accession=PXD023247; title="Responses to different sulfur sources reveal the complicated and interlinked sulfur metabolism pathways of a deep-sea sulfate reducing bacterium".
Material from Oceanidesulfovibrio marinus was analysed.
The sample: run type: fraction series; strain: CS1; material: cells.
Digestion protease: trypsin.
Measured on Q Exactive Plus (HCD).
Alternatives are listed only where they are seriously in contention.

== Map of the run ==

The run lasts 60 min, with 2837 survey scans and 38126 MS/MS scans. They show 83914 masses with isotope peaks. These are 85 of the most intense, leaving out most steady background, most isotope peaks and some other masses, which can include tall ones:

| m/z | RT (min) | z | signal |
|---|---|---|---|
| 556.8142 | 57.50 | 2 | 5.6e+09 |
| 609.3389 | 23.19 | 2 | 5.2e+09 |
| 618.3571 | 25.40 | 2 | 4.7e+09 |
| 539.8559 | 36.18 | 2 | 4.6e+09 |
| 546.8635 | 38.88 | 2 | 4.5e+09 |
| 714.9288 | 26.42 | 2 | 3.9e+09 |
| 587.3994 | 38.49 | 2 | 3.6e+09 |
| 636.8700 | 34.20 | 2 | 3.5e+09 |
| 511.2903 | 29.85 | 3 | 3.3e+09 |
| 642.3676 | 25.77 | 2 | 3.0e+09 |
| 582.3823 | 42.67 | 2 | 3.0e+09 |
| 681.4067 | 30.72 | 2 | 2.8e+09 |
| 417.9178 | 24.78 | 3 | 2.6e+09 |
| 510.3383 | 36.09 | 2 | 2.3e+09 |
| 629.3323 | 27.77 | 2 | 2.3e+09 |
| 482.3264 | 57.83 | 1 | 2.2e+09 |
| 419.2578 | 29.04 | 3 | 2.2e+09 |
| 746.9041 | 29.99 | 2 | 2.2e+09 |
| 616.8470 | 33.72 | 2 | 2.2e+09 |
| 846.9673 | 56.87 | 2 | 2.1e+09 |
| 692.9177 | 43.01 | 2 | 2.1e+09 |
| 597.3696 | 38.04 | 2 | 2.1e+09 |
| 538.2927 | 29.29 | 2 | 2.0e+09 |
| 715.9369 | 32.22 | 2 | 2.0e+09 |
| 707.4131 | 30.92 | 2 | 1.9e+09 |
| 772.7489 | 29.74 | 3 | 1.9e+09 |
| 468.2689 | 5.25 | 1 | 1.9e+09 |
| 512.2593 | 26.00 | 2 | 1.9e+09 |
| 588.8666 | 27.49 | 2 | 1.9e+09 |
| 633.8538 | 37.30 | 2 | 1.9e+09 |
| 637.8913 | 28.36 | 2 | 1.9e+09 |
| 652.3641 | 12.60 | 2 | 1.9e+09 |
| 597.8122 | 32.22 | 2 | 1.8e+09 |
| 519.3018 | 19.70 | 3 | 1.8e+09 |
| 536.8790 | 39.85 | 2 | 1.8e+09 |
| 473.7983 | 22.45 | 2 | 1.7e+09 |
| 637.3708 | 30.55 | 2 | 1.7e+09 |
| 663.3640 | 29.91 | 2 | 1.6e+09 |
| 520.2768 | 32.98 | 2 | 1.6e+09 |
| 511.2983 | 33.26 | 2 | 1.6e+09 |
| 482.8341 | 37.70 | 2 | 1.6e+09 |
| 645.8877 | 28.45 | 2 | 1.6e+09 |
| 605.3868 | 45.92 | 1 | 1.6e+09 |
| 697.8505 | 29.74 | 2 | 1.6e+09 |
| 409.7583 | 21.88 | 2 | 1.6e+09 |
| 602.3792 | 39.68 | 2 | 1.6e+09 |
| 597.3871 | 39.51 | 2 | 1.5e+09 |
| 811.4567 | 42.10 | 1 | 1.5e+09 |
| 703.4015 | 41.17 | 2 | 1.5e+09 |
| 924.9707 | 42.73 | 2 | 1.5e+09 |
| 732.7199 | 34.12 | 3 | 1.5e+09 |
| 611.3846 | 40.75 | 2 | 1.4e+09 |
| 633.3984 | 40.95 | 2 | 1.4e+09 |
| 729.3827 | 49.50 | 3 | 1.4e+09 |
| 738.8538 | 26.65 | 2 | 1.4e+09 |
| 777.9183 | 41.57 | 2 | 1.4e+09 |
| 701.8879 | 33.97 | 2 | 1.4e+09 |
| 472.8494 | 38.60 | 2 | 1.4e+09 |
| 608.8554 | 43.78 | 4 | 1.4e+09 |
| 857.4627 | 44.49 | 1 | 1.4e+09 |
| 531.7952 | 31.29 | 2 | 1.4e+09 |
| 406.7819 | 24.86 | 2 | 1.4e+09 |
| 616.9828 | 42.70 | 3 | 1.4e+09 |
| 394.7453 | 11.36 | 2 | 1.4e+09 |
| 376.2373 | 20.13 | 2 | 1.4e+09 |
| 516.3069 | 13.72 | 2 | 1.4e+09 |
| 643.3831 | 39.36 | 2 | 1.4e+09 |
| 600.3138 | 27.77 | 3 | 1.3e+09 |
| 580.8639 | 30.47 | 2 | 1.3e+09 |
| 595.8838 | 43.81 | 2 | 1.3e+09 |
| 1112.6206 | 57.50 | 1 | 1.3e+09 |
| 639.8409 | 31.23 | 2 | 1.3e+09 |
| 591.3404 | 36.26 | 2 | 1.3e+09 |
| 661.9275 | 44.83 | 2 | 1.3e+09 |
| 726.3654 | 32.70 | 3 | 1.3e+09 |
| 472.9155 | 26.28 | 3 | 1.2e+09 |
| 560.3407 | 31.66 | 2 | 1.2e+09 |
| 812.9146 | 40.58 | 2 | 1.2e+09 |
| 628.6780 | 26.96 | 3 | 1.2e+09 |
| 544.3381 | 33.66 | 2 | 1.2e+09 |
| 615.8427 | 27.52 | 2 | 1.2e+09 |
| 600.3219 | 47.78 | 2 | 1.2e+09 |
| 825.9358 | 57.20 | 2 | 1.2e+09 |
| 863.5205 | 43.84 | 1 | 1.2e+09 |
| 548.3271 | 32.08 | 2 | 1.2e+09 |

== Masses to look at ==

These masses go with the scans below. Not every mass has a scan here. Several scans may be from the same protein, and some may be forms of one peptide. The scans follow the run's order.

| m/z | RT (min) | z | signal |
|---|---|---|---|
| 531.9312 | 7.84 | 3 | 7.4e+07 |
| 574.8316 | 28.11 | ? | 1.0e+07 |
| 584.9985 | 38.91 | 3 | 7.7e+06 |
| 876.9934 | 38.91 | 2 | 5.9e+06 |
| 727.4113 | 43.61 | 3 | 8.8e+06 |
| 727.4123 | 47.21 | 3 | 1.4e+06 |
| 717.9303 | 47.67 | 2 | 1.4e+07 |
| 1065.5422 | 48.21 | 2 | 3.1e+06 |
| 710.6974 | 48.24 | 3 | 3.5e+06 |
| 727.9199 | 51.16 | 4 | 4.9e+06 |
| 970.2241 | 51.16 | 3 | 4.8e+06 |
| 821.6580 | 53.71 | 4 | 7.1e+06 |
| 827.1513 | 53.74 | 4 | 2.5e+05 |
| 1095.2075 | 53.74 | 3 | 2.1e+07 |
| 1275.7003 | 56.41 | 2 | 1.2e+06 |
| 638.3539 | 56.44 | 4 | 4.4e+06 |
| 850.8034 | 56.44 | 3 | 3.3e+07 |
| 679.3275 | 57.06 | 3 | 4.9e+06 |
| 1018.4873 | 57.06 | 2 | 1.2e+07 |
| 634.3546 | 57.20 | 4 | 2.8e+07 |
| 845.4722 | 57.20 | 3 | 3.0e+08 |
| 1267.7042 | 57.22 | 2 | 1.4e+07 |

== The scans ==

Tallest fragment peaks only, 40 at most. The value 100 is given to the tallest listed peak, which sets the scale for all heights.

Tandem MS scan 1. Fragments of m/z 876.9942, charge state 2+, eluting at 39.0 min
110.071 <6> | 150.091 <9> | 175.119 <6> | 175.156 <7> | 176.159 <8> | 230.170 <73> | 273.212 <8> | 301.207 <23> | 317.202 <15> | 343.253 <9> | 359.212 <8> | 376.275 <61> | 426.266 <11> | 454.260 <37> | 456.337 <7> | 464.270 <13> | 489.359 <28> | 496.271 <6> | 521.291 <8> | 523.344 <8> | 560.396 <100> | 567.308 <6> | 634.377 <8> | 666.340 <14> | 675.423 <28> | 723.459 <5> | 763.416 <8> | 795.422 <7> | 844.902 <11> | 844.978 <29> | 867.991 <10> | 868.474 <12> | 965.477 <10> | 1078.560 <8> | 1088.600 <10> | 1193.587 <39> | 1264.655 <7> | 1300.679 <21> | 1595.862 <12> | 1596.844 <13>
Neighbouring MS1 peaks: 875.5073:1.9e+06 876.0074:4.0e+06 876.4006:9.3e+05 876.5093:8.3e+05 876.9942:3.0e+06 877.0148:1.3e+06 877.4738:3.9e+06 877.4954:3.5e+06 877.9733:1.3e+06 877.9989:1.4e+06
Top hit: (+229.16)-AYGLEDSIN(+0.98)AIK(+229.16) (confident, 99%)
From: Glycine betaine/L-proline ABC transporter substrate-binding protein ProX (proX, A0A6P1ZF96)
Peak annotations: 376.28 y1+, 489.36 y2+, 560.40 y3+, 675.42 y4+, 301.21 b1+, 464.27 b2+, 521.29 b3+, 634.38 b4+, 763.42 b5+, 965.48 b7+, 1078.56 b8+, 1193.59 b9+, 273.21 a1+, 867.99 prec-H2O++, 868.47 prec-NH3++, 230.17 cleaved tag

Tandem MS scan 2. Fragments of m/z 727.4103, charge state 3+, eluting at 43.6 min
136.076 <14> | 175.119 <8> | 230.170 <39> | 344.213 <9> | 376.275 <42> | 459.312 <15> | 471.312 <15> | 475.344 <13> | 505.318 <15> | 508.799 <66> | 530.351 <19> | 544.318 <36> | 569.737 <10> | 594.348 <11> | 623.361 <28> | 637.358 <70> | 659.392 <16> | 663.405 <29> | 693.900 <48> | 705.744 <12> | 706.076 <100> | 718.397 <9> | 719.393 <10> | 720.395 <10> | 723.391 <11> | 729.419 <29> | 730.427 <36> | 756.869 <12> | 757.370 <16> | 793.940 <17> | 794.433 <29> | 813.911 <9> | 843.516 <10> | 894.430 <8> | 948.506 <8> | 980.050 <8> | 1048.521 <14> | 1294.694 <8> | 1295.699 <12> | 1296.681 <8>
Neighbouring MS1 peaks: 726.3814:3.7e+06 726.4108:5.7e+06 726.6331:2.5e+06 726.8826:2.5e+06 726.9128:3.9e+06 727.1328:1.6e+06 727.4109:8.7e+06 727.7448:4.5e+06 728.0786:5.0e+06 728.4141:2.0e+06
Top hit: (+229.16)-K(+229.16)QWDAWIAEAM(+15.99)K(+229.16) (confident, 99%)
From: Glycine betaine/L-proline ABC transporter substrate-binding protein ProX (proX, A0A6P1ZF96)
Peak annotations: 376.28 y1+, 594.35 y3+, 723.39 y4+, 794.43 y5+, 508.80 b4++, 544.32 b5++, 637.36 b6++, 693.90 b7++, 729.42 b8++, 793.94 b9++, 459.31 y2-CH4SO+, 530.35 y3-CH4SO+, 659.39 y4-CH4SO+, 730.43 y5-CH4SO+, 843.52 y6-CH4SO+, 706.08 prec-CH4SO+++, 230.17 cleaved tag

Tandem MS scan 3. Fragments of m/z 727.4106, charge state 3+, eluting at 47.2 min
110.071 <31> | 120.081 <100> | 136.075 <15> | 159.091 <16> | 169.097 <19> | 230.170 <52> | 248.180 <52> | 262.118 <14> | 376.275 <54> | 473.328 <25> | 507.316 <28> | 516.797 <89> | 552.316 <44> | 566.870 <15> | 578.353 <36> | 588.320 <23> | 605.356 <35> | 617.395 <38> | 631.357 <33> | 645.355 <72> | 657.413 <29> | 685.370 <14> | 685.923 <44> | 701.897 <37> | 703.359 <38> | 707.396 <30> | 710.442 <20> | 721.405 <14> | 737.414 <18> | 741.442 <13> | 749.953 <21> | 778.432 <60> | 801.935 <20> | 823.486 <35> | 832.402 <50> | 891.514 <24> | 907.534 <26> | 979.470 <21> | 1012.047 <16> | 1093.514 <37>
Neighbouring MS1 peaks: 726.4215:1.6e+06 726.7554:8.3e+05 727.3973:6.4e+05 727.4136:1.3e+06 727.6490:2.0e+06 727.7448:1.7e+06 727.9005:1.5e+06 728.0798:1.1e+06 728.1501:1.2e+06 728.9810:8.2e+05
Top hit: (+229.16)-K(+229.16)QW(+15.99)DAWIAEAMK(+229.16) (likely, 70%)
From: Glycine betaine/L-proline ABC transporter substrate-binding protein ProX (proX, A0A6P1ZF96), if the peptide is right
Peak annotations: 376.28 y1+, 507.32 y2+, 578.35 y3+, 707.40 y4+, 778.43 y5+, 891.51 y6+, 516.80 b4++, 552.32 b5++, 645.36 b6++, 701.90 b7++, 737.41 b8++, 801.94 b9++, 721.41 prec-H2O+++, 159.09 W immonium, 230.17 cleaved tag

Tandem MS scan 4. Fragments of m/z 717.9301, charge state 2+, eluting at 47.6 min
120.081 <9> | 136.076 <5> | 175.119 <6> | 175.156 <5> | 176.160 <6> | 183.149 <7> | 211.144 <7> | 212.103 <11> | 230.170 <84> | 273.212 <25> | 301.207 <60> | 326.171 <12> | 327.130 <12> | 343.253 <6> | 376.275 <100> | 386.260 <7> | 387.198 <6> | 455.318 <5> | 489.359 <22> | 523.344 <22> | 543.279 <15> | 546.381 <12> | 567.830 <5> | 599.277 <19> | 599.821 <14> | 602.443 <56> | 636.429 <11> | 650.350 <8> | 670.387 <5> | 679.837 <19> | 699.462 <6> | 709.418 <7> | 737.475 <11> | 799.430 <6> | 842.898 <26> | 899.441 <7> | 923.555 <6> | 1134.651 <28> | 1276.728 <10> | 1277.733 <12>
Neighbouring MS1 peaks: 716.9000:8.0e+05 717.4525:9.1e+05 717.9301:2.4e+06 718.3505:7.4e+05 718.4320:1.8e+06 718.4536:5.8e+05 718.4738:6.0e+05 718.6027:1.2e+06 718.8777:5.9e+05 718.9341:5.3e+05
Top hit: (+229.16)-APNWTIFK(+229.16) (confident, 99%)
From: Glycine betaine/L-proline ABC transporter substrate-binding protein ProX (proX, A0A6P1ZF96)
Peak annotations: 376.28 y1+, 523.34 y2+, 636.43 y3+, 737.48 y4+, 923.56 y5+, 1134.65 y7+, 567.83 y7++, 301.21 b1+, 799.43 b5+, 273.21 a1+, 709.42 prec-NH3++, 212.10 internal PN, 120.08 F immonium, 230.17 cleaved tag

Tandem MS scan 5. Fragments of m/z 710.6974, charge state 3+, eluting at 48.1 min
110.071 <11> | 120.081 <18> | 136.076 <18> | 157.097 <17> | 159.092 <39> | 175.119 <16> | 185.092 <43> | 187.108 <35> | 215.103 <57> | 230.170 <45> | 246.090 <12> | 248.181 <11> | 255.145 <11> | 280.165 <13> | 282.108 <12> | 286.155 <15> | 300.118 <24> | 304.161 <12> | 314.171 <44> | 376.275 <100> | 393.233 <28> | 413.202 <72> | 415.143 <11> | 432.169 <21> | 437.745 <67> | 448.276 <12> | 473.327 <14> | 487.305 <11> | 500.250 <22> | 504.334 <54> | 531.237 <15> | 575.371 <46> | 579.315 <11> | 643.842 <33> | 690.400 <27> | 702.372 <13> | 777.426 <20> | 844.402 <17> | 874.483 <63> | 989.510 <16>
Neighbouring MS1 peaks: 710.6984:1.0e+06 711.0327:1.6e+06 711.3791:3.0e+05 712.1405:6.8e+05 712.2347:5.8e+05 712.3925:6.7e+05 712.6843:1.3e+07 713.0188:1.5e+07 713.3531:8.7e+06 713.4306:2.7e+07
Top hit: DVVWMNVPSIDPSDAQK(+229.16) (confident, 99%)
From: Glycine betaine/L-proline ABC transporter substrate-binding protein ProX (proX, A0A6P1ZF96)
Peak annotations: 376.28 y1+, 504.33 y2+, 575.37 y3+, 690.40 y4+, 777.43 y5+, 874.48 y6+, 437.75 y6++, 989.51 y7+, 643.84 y10++, 215.10 b2+, 314.17 b3+, 500.25 b4+, 844.40 b7+, 487.31 y2-NH3+, 187.11 a2+, 157.10 internal PS-CO, 185.09 internal PS, 246.09 internal MN, 282.11 internal DPS-H2O, 286.16 internal VW, 300.12 internal DPS, 413.20 internal PSID, 415.14 internal DPSD, 432.17 internal WMN, 531.24 internal VWMN, 159.09 W immonium, 230.17 cleaved tag

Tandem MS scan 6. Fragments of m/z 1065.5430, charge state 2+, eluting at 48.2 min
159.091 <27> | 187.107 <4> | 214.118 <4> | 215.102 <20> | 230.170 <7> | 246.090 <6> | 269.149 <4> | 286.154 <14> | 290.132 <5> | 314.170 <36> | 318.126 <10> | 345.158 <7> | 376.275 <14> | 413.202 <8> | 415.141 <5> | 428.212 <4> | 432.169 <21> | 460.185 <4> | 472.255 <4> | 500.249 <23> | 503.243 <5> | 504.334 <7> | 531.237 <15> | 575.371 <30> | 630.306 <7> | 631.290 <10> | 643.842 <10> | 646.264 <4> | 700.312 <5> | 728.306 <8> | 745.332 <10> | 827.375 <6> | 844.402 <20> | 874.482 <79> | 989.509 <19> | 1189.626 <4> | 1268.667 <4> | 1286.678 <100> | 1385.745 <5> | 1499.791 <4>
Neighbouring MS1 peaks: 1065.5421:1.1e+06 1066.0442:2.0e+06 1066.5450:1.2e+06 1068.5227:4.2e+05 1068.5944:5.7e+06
The same neutral mass as scan 5, at another charge and at about the same time. Shared peaks include that scan's b4+, b7+, y1+, y2+, y3+, y6+, y7+ and y10++.
Top hit: DVVWMNVPSIDPSDAQK(+229.16) (confident, 99%)
From: Glycine betaine/L-proline ABC transporter substrate-binding protein ProX (proX, A0A6P1ZF96)
Peak annotations: 376.28 y1+, 504.33 y2+, 575.37 y3+, 874.48 y6+, 989.51 y7+, 1189.63 y9+, 1286.68 y10+, 643.84 y10++, 1385.75 y11+, 1499.79 y12+, 215.10 b2+, 314.17 b3+, 500.25 b4+, 631.29 b5+, 745.33 b6+, 844.40 b7+, 1268.67 y10-H2O+, 728.31 b6-NH3+, 827.38 b7-NH3+, 187.11 a2+, 472.26 a4+, 214.12 internal NV, 246.09 internal MN, 286.15 internal VW, 290.13 internal WM-CO, 318.13 internal WM, 345.16 internal MNV, 413.20 internal PSID, 432.17 internal WMN, 531.24 internal VWMN, 159.09 W immonium, 230.17 cleaved tag

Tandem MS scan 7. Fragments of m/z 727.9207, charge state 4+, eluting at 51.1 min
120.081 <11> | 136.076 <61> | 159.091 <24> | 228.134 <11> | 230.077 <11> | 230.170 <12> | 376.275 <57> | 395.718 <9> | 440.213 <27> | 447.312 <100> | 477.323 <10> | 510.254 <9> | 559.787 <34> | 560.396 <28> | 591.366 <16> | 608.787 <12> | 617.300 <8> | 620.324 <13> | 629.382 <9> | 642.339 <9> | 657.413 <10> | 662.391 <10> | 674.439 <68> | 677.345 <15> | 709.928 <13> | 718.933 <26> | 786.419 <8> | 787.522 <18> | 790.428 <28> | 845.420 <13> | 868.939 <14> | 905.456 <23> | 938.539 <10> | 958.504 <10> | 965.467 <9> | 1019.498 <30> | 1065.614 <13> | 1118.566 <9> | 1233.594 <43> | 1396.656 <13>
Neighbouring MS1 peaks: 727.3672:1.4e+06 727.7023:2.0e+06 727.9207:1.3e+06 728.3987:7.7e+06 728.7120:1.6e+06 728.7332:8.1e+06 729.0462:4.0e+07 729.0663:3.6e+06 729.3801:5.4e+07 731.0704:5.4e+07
Top hit: (+229.16)-K(+229.16)LFEIM(+15.99)SIPLNDIAEQNTK(+229.16) via the M+1 peak (probable, 85%)
From: Glycine betaine/L-proline ABC transporter substrate-binding protein ProX (proX, A0A6P1ZF96)
Peak annotations: 376.28 y1+, 477.32 y2+, 591.37 y3+, 662.39 b7++, 718.93 b8++, 938.54 b12++, 709.93 b8-H2O++, 120.08 F immonium, 230.17 cleaved tag

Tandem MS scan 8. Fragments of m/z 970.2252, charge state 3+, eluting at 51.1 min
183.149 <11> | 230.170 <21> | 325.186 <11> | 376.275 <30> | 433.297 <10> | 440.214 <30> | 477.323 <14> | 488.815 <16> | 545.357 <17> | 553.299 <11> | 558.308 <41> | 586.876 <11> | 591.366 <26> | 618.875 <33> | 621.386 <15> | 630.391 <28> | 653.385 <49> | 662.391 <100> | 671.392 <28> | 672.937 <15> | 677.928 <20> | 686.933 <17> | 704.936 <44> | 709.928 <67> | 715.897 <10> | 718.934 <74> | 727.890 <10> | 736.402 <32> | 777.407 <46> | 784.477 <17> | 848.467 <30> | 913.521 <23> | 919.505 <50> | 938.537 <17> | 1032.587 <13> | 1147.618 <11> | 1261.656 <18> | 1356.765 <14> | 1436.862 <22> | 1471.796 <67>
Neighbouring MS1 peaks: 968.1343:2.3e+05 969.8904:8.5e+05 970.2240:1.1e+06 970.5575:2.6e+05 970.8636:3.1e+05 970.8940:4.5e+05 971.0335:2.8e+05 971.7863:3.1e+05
Top hit: (+229.16)-K(+229.16)LFEIM(+15.99)SIPLNDIAEQNTK(+229.16) via the M+1 peak (confident, 99%)
From: Glycine betaine/L-proline ABC transporter substrate-binding protein ProX (proX, A0A6P1ZF96)
Peak annotations: 376.28 y1+, 477.32 y2+, 591.37 y3+, 848.47 y5+, 919.51 y6+, 1032.59 y7+, 1147.62 y8+, 1261.66 y9+, 1471.80 y11+, 736.40 y11++, 488.82 b4++, 545.36 b5++, 618.88 b6++, 662.39 b7++, 1436.86 b8+, 718.93 b8++, 938.54 b12++, 727.89 y11-NH3++, 653.39 b7-H2O++, 709.93 b8-H2O++, 325.19 internal PLN, 440.21 internal PLND, 553.30 internal PLNDI, 230.17 cleaved tag

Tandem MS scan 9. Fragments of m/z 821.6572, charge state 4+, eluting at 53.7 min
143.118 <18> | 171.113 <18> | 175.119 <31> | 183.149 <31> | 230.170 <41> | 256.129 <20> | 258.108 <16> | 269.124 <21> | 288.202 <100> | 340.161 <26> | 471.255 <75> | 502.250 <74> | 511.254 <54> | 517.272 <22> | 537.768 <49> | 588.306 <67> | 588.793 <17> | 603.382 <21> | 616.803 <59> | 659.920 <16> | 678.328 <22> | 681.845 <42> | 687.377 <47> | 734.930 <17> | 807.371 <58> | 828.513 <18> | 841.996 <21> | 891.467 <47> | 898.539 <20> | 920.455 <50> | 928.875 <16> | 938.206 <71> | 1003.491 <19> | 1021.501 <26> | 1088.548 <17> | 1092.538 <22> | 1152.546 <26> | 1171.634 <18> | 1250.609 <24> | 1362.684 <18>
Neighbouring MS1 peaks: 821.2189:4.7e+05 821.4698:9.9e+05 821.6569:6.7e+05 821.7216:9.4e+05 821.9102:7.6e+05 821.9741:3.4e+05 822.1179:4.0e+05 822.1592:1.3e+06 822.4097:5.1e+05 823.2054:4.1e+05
Top hit: (+229.16)-GFEDELTATGIEGAVSDPINM(+15.99)GFVANDIR (confident, 99%)
From: Glycine betaine/L-proline ABC transporter substrate-binding protein ProX (proX, A0A6P1ZF96)
Peak annotations: 175.12 y1+, 288.20 y2+, 517.27 y4+, 588.31 y5+, 687.38 y6+, 891.47 y8+, 1152.55 y10+, 1362.68 y12+, 681.85 y12++, 678.33 b4+, 807.37 b5+, 920.46 b6+, 1021.50 b7+, 1092.54 b8+, 1250.61 b10+, 1088.55 y10-CH4SO+, 1003.49 b7-H2O+, 143.12 internal GI-CO, 171.11 internal GI, 258.11 internal EGA, 230.17 cleaved tag

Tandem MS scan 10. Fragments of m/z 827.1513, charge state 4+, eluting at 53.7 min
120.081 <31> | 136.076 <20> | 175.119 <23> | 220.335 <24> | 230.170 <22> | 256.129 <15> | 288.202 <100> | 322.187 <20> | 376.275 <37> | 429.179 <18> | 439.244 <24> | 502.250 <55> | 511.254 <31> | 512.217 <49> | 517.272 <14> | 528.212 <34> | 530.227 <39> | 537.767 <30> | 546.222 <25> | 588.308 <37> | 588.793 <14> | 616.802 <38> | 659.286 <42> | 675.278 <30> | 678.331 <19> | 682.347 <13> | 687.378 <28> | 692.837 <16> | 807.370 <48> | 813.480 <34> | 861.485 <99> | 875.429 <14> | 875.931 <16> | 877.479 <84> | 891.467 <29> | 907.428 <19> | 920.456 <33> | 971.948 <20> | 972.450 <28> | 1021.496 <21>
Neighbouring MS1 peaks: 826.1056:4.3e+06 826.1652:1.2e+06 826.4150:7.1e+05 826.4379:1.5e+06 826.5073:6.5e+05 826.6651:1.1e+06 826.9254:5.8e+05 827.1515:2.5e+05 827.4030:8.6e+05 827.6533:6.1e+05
Top hit: (+229.16)-GFEDELTATGIEGAVSDPINM(+15.99)GFVANDIR + a sodium ion in place of a proton (+21.982 Da) (site open) (possible, 40%)
From: Glycine betaine/L-proline ABC transporter substrate-binding protein ProX (proX, A0A6P1ZF96), if the peptide is right
Peak annotations: 175.12 y1+, 288.20 y2+, 517.27 y4+, 588.31 y5+, 687.38 y6+, 891.47 y8+, 907.43 y17++, 971.95 y18++, 678.33 b4+, 807.37 b5+, 920.46 b6+, 1021.50 b7+, 875.43 y17-CH4SO++, 120.08 F immonium, 230.17 cleaved tag, 875.93 y17-CH4SO++ iso1, 972.45 y18++ iso1

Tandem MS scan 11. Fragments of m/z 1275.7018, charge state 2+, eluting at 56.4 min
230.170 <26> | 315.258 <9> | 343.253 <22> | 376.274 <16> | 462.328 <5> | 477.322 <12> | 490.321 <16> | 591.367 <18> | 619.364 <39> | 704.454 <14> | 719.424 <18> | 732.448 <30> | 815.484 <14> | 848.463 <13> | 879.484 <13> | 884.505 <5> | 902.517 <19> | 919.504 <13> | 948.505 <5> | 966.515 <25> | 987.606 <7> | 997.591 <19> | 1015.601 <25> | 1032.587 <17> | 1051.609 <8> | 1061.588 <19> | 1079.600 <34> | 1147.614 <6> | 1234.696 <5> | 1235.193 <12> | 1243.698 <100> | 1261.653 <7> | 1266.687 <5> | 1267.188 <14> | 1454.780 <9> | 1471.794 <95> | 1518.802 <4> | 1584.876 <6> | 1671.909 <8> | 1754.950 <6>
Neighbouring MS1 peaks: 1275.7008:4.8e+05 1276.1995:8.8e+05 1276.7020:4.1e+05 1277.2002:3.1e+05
Top hit: (+229.16)-LFEIM(+15.99)SIPLNDIAEQNTK(+229.16) (confident, 99%)
From: Glycine betaine/L-proline ABC transporter substrate-binding protein ProX (proX, A0A6P1ZF96)
Peak annotations: 376.27 y1+, 477.32 y2+, 591.37 y3+, 719.42 y4+, 848.46 y5+, 919.50 y6+, 1032.59 y7+, 1147.61 y8+, 1261.65 y9+, 1471.79 y11+, 1584.88 y12+, 1671.91 y13+, 343.25 b1+, 490.32 b2+, 619.36 b3+, 732.45 b4+, 879.48 b5+, 966.52 b6+, 1079.60 b7+, 1518.80 b11+, 1754.95 y14-CH4SO+, 815.48 b5-CH4SO+, 902.52 b6-CH4SO+, 948.51 b6-H2O+, 1015.60 b7-CH4SO+, 1061.59 b7-H2O+, 315.26 a1+, 462.33 a2+, 704.45 a4+, 1051.61 a7+, 1243.70 prec-CH4SO++, 1266.69 prec-H2O++, 1267.19 prec-NH3++, 230.17 cleaved tag

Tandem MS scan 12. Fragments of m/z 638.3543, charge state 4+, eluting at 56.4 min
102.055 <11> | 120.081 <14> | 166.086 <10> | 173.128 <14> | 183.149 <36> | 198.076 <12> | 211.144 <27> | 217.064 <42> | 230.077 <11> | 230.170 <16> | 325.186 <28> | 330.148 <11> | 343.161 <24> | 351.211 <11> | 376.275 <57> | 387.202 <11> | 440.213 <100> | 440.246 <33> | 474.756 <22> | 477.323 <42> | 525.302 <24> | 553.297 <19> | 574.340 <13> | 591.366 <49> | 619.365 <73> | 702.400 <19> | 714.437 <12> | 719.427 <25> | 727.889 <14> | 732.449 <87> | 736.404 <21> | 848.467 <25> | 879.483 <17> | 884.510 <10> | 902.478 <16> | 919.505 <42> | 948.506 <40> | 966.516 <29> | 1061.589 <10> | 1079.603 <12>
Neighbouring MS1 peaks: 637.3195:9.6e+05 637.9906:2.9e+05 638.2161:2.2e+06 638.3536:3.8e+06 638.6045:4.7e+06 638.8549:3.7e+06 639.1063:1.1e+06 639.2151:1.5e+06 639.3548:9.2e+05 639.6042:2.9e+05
The same neutral mass as scan 11, at another charge and at about the same time. Recurring here: scan 11's b6+, b7+, y1+, y2+, y3+, y4+, y5+ and y6+.
Top hit: (+229.16)-LFEIM(+15.99)SIPLNDIAEQNTK(+229.16) (confident, 99%)
From: Glycine betaine/L-proline ABC transporter substrate-binding protein ProX (proX, A0A6P1ZF96)
Peak annotations: 376.28 y1+, 477.32 y2+, 591.37 y3+, 719.43 y4+, 848.47 y5+, 919.51 y6+, 736.40 y11++, 619.37 b3+, 732.45 b4+, 879.48 b5+, 966.52 b6+, 1079.60 b7+, 574.34 y3-NH3+, 702.40 y4-NH3+, 351.21 y4-H2O++, 902.48 y6-NH3+, 727.89 y11-NH3++, 714.44 b4-H2O+, 948.51 b6-H2O+, 1061.59 b7-H2O+, 183.15 internal IP-CO, 211.14 internal IP, 230.08 internal ND, 325.19 internal PLN, 343.16 internal LND, 440.21 internal PLND, 553.30 internal PLNDI, 102.06 E immonium, 120.08 F immonium, 230.17 cleaved tag

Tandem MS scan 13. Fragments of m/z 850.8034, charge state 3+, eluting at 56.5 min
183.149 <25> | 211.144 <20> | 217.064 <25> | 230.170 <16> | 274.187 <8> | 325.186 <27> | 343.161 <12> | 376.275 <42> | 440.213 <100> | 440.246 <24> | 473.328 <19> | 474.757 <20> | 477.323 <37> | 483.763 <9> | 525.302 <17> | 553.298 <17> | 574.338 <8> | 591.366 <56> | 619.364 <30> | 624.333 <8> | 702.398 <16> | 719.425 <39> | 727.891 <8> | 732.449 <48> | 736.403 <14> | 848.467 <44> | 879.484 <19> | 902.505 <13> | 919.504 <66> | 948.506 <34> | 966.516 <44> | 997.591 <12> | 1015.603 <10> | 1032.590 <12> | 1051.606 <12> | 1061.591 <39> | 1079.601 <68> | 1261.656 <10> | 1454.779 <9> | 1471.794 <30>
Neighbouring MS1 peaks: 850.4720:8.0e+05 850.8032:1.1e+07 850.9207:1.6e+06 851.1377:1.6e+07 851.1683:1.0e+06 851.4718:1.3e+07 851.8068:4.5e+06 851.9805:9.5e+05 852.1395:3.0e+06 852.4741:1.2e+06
The same neutral mass as scan 12, in a different charge state and at about the same time. Shared peaks include that scan's b7+, y1+, y2+, y3+, y4+, y5+, y6+ and y11++.
Top hit: (+229.16)-LFEIM(+15.99)SIPLNDIAEQNTK(+229.16) (confident, 99%)
From: Glycine betaine/L-proline ABC transporter substrate-binding protein ProX (proX, A0A6P1ZF96)
Peak annotations: 376.28 y1+, 477.32 y2+, 591.37 y3+, 719.43 y4+, 848.47 y5+, 919.50 y6+, 1032.59 y7+, 1261.66 y9+, 1471.79 y11+, 736.40 y11++, 619.36 b3+, 732.45 b4+, 879.48 b5+, 966.52 b6+, 1079.60 b7+, 574.34 y3-NH3+, 702.40 y4-NH3+, 1454.78 y11-NH3+, 727.89 y11-NH3++, 948.51 b6-H2O+, 1015.60 b7-CH4SO+, 1061.59 b7-H2O+, 1051.61 a7+, 183.15 internal IP-CO, 211.14 internal IP, 325.19 internal PLN, 343.16 internal LND, 440.21 internal PLND, 553.30 internal PLNDI, 624.33 internal PLNDIA, 230.17 cleaved tag

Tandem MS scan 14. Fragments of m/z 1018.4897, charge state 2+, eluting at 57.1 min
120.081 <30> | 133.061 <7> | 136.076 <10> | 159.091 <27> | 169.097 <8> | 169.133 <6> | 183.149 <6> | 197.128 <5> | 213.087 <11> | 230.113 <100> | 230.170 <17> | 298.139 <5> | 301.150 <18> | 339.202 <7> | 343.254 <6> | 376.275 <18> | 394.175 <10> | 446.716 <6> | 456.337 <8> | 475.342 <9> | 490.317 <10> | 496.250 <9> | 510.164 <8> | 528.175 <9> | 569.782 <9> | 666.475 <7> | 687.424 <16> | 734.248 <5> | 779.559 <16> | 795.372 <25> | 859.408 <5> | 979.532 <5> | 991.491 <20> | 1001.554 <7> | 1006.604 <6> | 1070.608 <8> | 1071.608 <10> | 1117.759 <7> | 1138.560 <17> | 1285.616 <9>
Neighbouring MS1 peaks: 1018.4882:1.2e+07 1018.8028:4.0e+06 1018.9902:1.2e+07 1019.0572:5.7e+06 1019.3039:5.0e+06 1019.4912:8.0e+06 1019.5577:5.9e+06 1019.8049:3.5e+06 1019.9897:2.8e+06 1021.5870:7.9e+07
Top hit: (+229.16)-YESGEPVFFYTWAPN (confident, 99%)
From: Glycine betaine/L-proline ABC transporter substrate-binding protein ProX (proX, A0A6P1ZF96)
Peak annotations: 133.06 y1+, 230.11 y2+, 301.15 y3+, 795.37 b5+, 991.49 b7+, 1138.56 b8+, 213.09 y2-NH3+, 169.10 internal AP, 169.13 internal PV-CO, 197.13 internal PV, 120.08 F immonium, 136.08 Y immonium, 159.09 W immonium, 230.17 cleaved tag

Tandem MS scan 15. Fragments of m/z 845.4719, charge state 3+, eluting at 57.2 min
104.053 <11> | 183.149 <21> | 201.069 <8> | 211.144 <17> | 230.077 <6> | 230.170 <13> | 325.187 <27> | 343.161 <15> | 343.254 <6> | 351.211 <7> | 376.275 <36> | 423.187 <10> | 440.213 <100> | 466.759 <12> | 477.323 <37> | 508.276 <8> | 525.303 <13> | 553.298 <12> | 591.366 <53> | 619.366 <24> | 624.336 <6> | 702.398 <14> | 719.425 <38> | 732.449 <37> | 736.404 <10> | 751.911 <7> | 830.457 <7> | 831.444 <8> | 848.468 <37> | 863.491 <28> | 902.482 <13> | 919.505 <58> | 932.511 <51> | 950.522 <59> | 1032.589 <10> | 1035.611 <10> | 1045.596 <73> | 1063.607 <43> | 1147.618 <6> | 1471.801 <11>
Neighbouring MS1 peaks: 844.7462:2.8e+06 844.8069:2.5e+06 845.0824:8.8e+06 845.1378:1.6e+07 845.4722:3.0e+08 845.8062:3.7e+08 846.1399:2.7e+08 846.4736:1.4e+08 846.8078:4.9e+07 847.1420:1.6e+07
Relative to scan 12, this peptide measures about 15.99 Da lighter. Recurring here: that scan's b4+, y1+, y2+, y3+, y4+, y5+, y6+ and y11++. Shifted by that mass: scan 12's b5+ to 863.49, b6+ to 950.52, b7+ to 1063.61.
Top hit: (+229.16)-LFEIMSIPLNDIAEQNTK(+229.16) (confident, 99%)
From: Glycine betaine/L-proline ABC transporter substrate-binding protein ProX (proX, A0A6P1ZF96)
Peak annotations: 376.28 y1+, 477.32 y2+, 591.37 y3+, 719.43 y4+, 848.47 y5+, 919.51 y6+, 1032.59 y7+, 1147.62 y8+, 1471.80 y11+, 736.40 y11++, 343.25 b1+, 619.37 b3+, 732.45 b4+, 863.49 b5+, 950.52 b6+, 1063.61 b7+, 702.40 y4-NH3+, 351.21 y4-H2O++, 830.46 y5-H2O+, 831.44 y5-NH3+, 902.48 y6-NH3+, 932.51 b6-H2O+, 1045.60 b7-H2O+, 1035.61 a7+, 183.15 internal IP-CO, 211.14 internal IP, 230.08 internal ND, 325.19 internal PLN, 343.16 internal LND, 440.21 internal PLND, 553.30 internal PLNDI, 624.34 internal PLNDIA, 104.05 M immonium, 230.17 cleaved tag

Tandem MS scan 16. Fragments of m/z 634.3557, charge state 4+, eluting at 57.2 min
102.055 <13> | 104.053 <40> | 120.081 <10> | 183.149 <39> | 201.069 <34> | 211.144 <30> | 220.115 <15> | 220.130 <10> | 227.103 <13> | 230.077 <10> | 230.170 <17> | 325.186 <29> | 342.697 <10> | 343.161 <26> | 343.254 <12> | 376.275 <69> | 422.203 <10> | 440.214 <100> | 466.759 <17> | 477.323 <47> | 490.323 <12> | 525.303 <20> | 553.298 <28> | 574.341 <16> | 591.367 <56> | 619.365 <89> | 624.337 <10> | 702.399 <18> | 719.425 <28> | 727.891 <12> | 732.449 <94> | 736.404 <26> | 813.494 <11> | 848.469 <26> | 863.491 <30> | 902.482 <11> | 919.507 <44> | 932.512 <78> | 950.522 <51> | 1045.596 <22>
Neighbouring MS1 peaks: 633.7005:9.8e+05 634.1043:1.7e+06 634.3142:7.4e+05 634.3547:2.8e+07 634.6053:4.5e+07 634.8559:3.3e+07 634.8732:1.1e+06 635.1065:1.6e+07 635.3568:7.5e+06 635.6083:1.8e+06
The same neutral mass as scan 15, in a different charge state and at about the same time. Shared peaks include scan 15's b6+, y1+, y2+, y3+, y4+, y5+, y6+ and y11++.
Top hit: (+229.16)-LFEIMSIPLNDIAEQNTK(+229.16) (confident, 99%)
From: Glycine betaine/L-proline ABC transporter substrate-binding protein ProX (proX, A0A6P1ZF96)
Peak annotations: 376.28 y1+, 477.32 y2+, 591.37 y3+, 719.43 y4+, 848.47 y5+, 919.51 y6+, 736.40 y11++, 343.25 b1+, 490.32 b2+, 619.37 b3+, 732.45 b4+, 863.49 b5+, 950.52 b6+, 574.34 y3-NH3+, 702.40 y4-NH3+, 902.48 y6-NH3+, 727.89 y11-NH3++, 932.51 b6-H2O+, 1045.60 b7-H2O+, 183.15 internal IP-CO, 211.14 internal IP, 230.08 internal ND, 325.19 internal PLN, 343.16 internal LND, 440.21 internal PLND, 553.30 internal PLNDI, 624.34 internal PLNDIA, 102.06 E immonium, 104.05 M immonium, 120.08 F immonium, 230.17 cleaved tag

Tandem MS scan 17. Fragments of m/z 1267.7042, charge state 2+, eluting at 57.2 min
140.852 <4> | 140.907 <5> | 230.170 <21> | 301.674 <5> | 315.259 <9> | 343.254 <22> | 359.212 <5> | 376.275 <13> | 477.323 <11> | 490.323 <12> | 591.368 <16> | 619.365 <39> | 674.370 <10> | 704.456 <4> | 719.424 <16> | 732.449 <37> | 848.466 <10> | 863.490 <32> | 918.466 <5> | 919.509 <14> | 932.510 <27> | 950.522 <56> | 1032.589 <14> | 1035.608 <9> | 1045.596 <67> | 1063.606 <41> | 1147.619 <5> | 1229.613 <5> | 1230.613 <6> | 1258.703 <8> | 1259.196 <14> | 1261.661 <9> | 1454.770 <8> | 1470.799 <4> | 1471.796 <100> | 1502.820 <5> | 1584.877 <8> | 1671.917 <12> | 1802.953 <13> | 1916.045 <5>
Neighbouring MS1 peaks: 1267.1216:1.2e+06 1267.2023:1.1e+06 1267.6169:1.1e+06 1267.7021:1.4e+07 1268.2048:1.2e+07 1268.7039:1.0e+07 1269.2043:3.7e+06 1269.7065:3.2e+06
Same neutral mass as scan 15, at another charge and at about the same time. Shared peaks include scan 15's y2+, y3+, y4+, y5+, y6+, y7+, y8+ and y11+.
Top hit: (+229.16)-LFEIMSIPLNDIAEQNTK(+229.16) (confident, 99%)
From: Glycine betaine/L-proline ABC transporter substrate-binding protein ProX (proX, A0A6P1ZF96)
Peak annotations: 376.28 y1+, 477.32 y2+, 591.37 y3+, 719.42 y4+, 848.47 y5+, 919.51 y6+, 1032.59 y7+, 1147.62 y8+, 1261.66 y9+, 1471.80 y11+, 1584.88 y12+, 1671.92 y13+, 1802.95 y14+, 1916.05 y15+, 343.25 b1+, 490.32 b2+, 619.37 b3+, 732.45 b4+, 863.49 b5+, 950.52 b6+, 1063.61 b7+, 1502.82 b11+, 1454.77 y11-NH3+, 932.51 b6-H2O+, 1045.60 b7-H2O+, 315.26 a1+, 704.46 a4+, 1035.61 a7+, 1258.70 prec-H2O++, 1259.20 prec-NH3++, 230.17 cleaved tag

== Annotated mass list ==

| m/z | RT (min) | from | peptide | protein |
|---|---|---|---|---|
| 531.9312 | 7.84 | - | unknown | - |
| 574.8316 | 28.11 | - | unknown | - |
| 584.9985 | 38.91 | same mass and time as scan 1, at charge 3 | (+229.16)-AYGLEDSIN(+0.98)AIK(+229.16) | proX |
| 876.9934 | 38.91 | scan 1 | (+229.16)-AYGLEDSIN(+0.98)AIK(+229.16) | proX |
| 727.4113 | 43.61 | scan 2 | (+229.16)-K(+229.16)QWDAWIAEAM(+15.99)K(+229.16) | proX |
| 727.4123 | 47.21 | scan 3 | (+229.16)-K(+229.16)QW(+15.99)DAWIAEAMK(+229.16) (uncertain) | proX, if the peptide is right |
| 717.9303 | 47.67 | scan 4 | (+229.16)-APNWTIFK(+229.16) | proX |
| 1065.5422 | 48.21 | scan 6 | DVVWMNVPSIDPSDAQK(+229.16) | proX |
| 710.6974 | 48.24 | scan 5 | DVVWMNVPSIDPSDAQK(+229.16) | proX |
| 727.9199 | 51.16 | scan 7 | (+229.16)-K(+229.16)LFEIM(+15.99)SIPLNDIAEQNTK(+229.16) via the M+1 peak | proX |
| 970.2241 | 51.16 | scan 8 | (+229.16)-K(+229.16)LFEIM(+15.99)SIPLNDIAEQNTK(+229.16) via the M+1 peak | proX |
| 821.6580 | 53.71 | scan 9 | (+229.16)-GFEDELTATGIEGAVSDPINM(+15.99)GFVANDIR | proX |
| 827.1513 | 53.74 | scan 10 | (+229.16)-GFEDELTATGIEGAVSDPINM(+15.99)GFVANDIR + a sodium ion in place of a proton (+21.982 Da) (site open) (only a guess) | proX, if the peptide is right |
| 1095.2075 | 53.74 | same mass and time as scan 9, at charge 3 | (+229.16)-GFEDELTATGIEGAVSDPINM(+15.99)GFVANDIR | proX |
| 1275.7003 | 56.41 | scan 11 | (+229.16)-LFEIM(+15.99)SIPLNDIAEQNTK(+229.16) | proX |
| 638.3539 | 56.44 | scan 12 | (+229.16)-LFEIM(+15.99)SIPLNDIAEQNTK(+229.16) | proX |
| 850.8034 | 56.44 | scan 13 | (+229.16)-LFEIM(+15.99)SIPLNDIAEQNTK(+229.16) | proX |
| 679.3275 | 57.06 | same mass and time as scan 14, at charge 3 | (+229.16)-YESGEPVFFYTWAPN | proX |
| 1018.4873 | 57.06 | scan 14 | (+229.16)-YESGEPVFFYTWAPN | proX |
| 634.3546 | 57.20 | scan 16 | (+229.16)-LFEIMSIPLNDIAEQNTK(+229.16) | proX |
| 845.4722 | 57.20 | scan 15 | (+229.16)-LFEIMSIPLNDIAEQNTK(+229.16) | proX |
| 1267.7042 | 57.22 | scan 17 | (+229.16)-LFEIMSIPLNDIAEQNTK(+229.16) | proX |

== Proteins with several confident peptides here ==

- Scans 1, 2, 4, 5, 6, 7, 8, 9, 11, 12, 13, 14, 15, 16 and 17: 8 peptides of Glycine betaine/L-proline ABC transporter substrate-binding protein ProX (proX, A0A6P1ZF96). These scans cover residues 176-187, 201-220, 226-271, 287-305 and 329-340 of its 343 residues. Scans 3 and 10 may belong here too.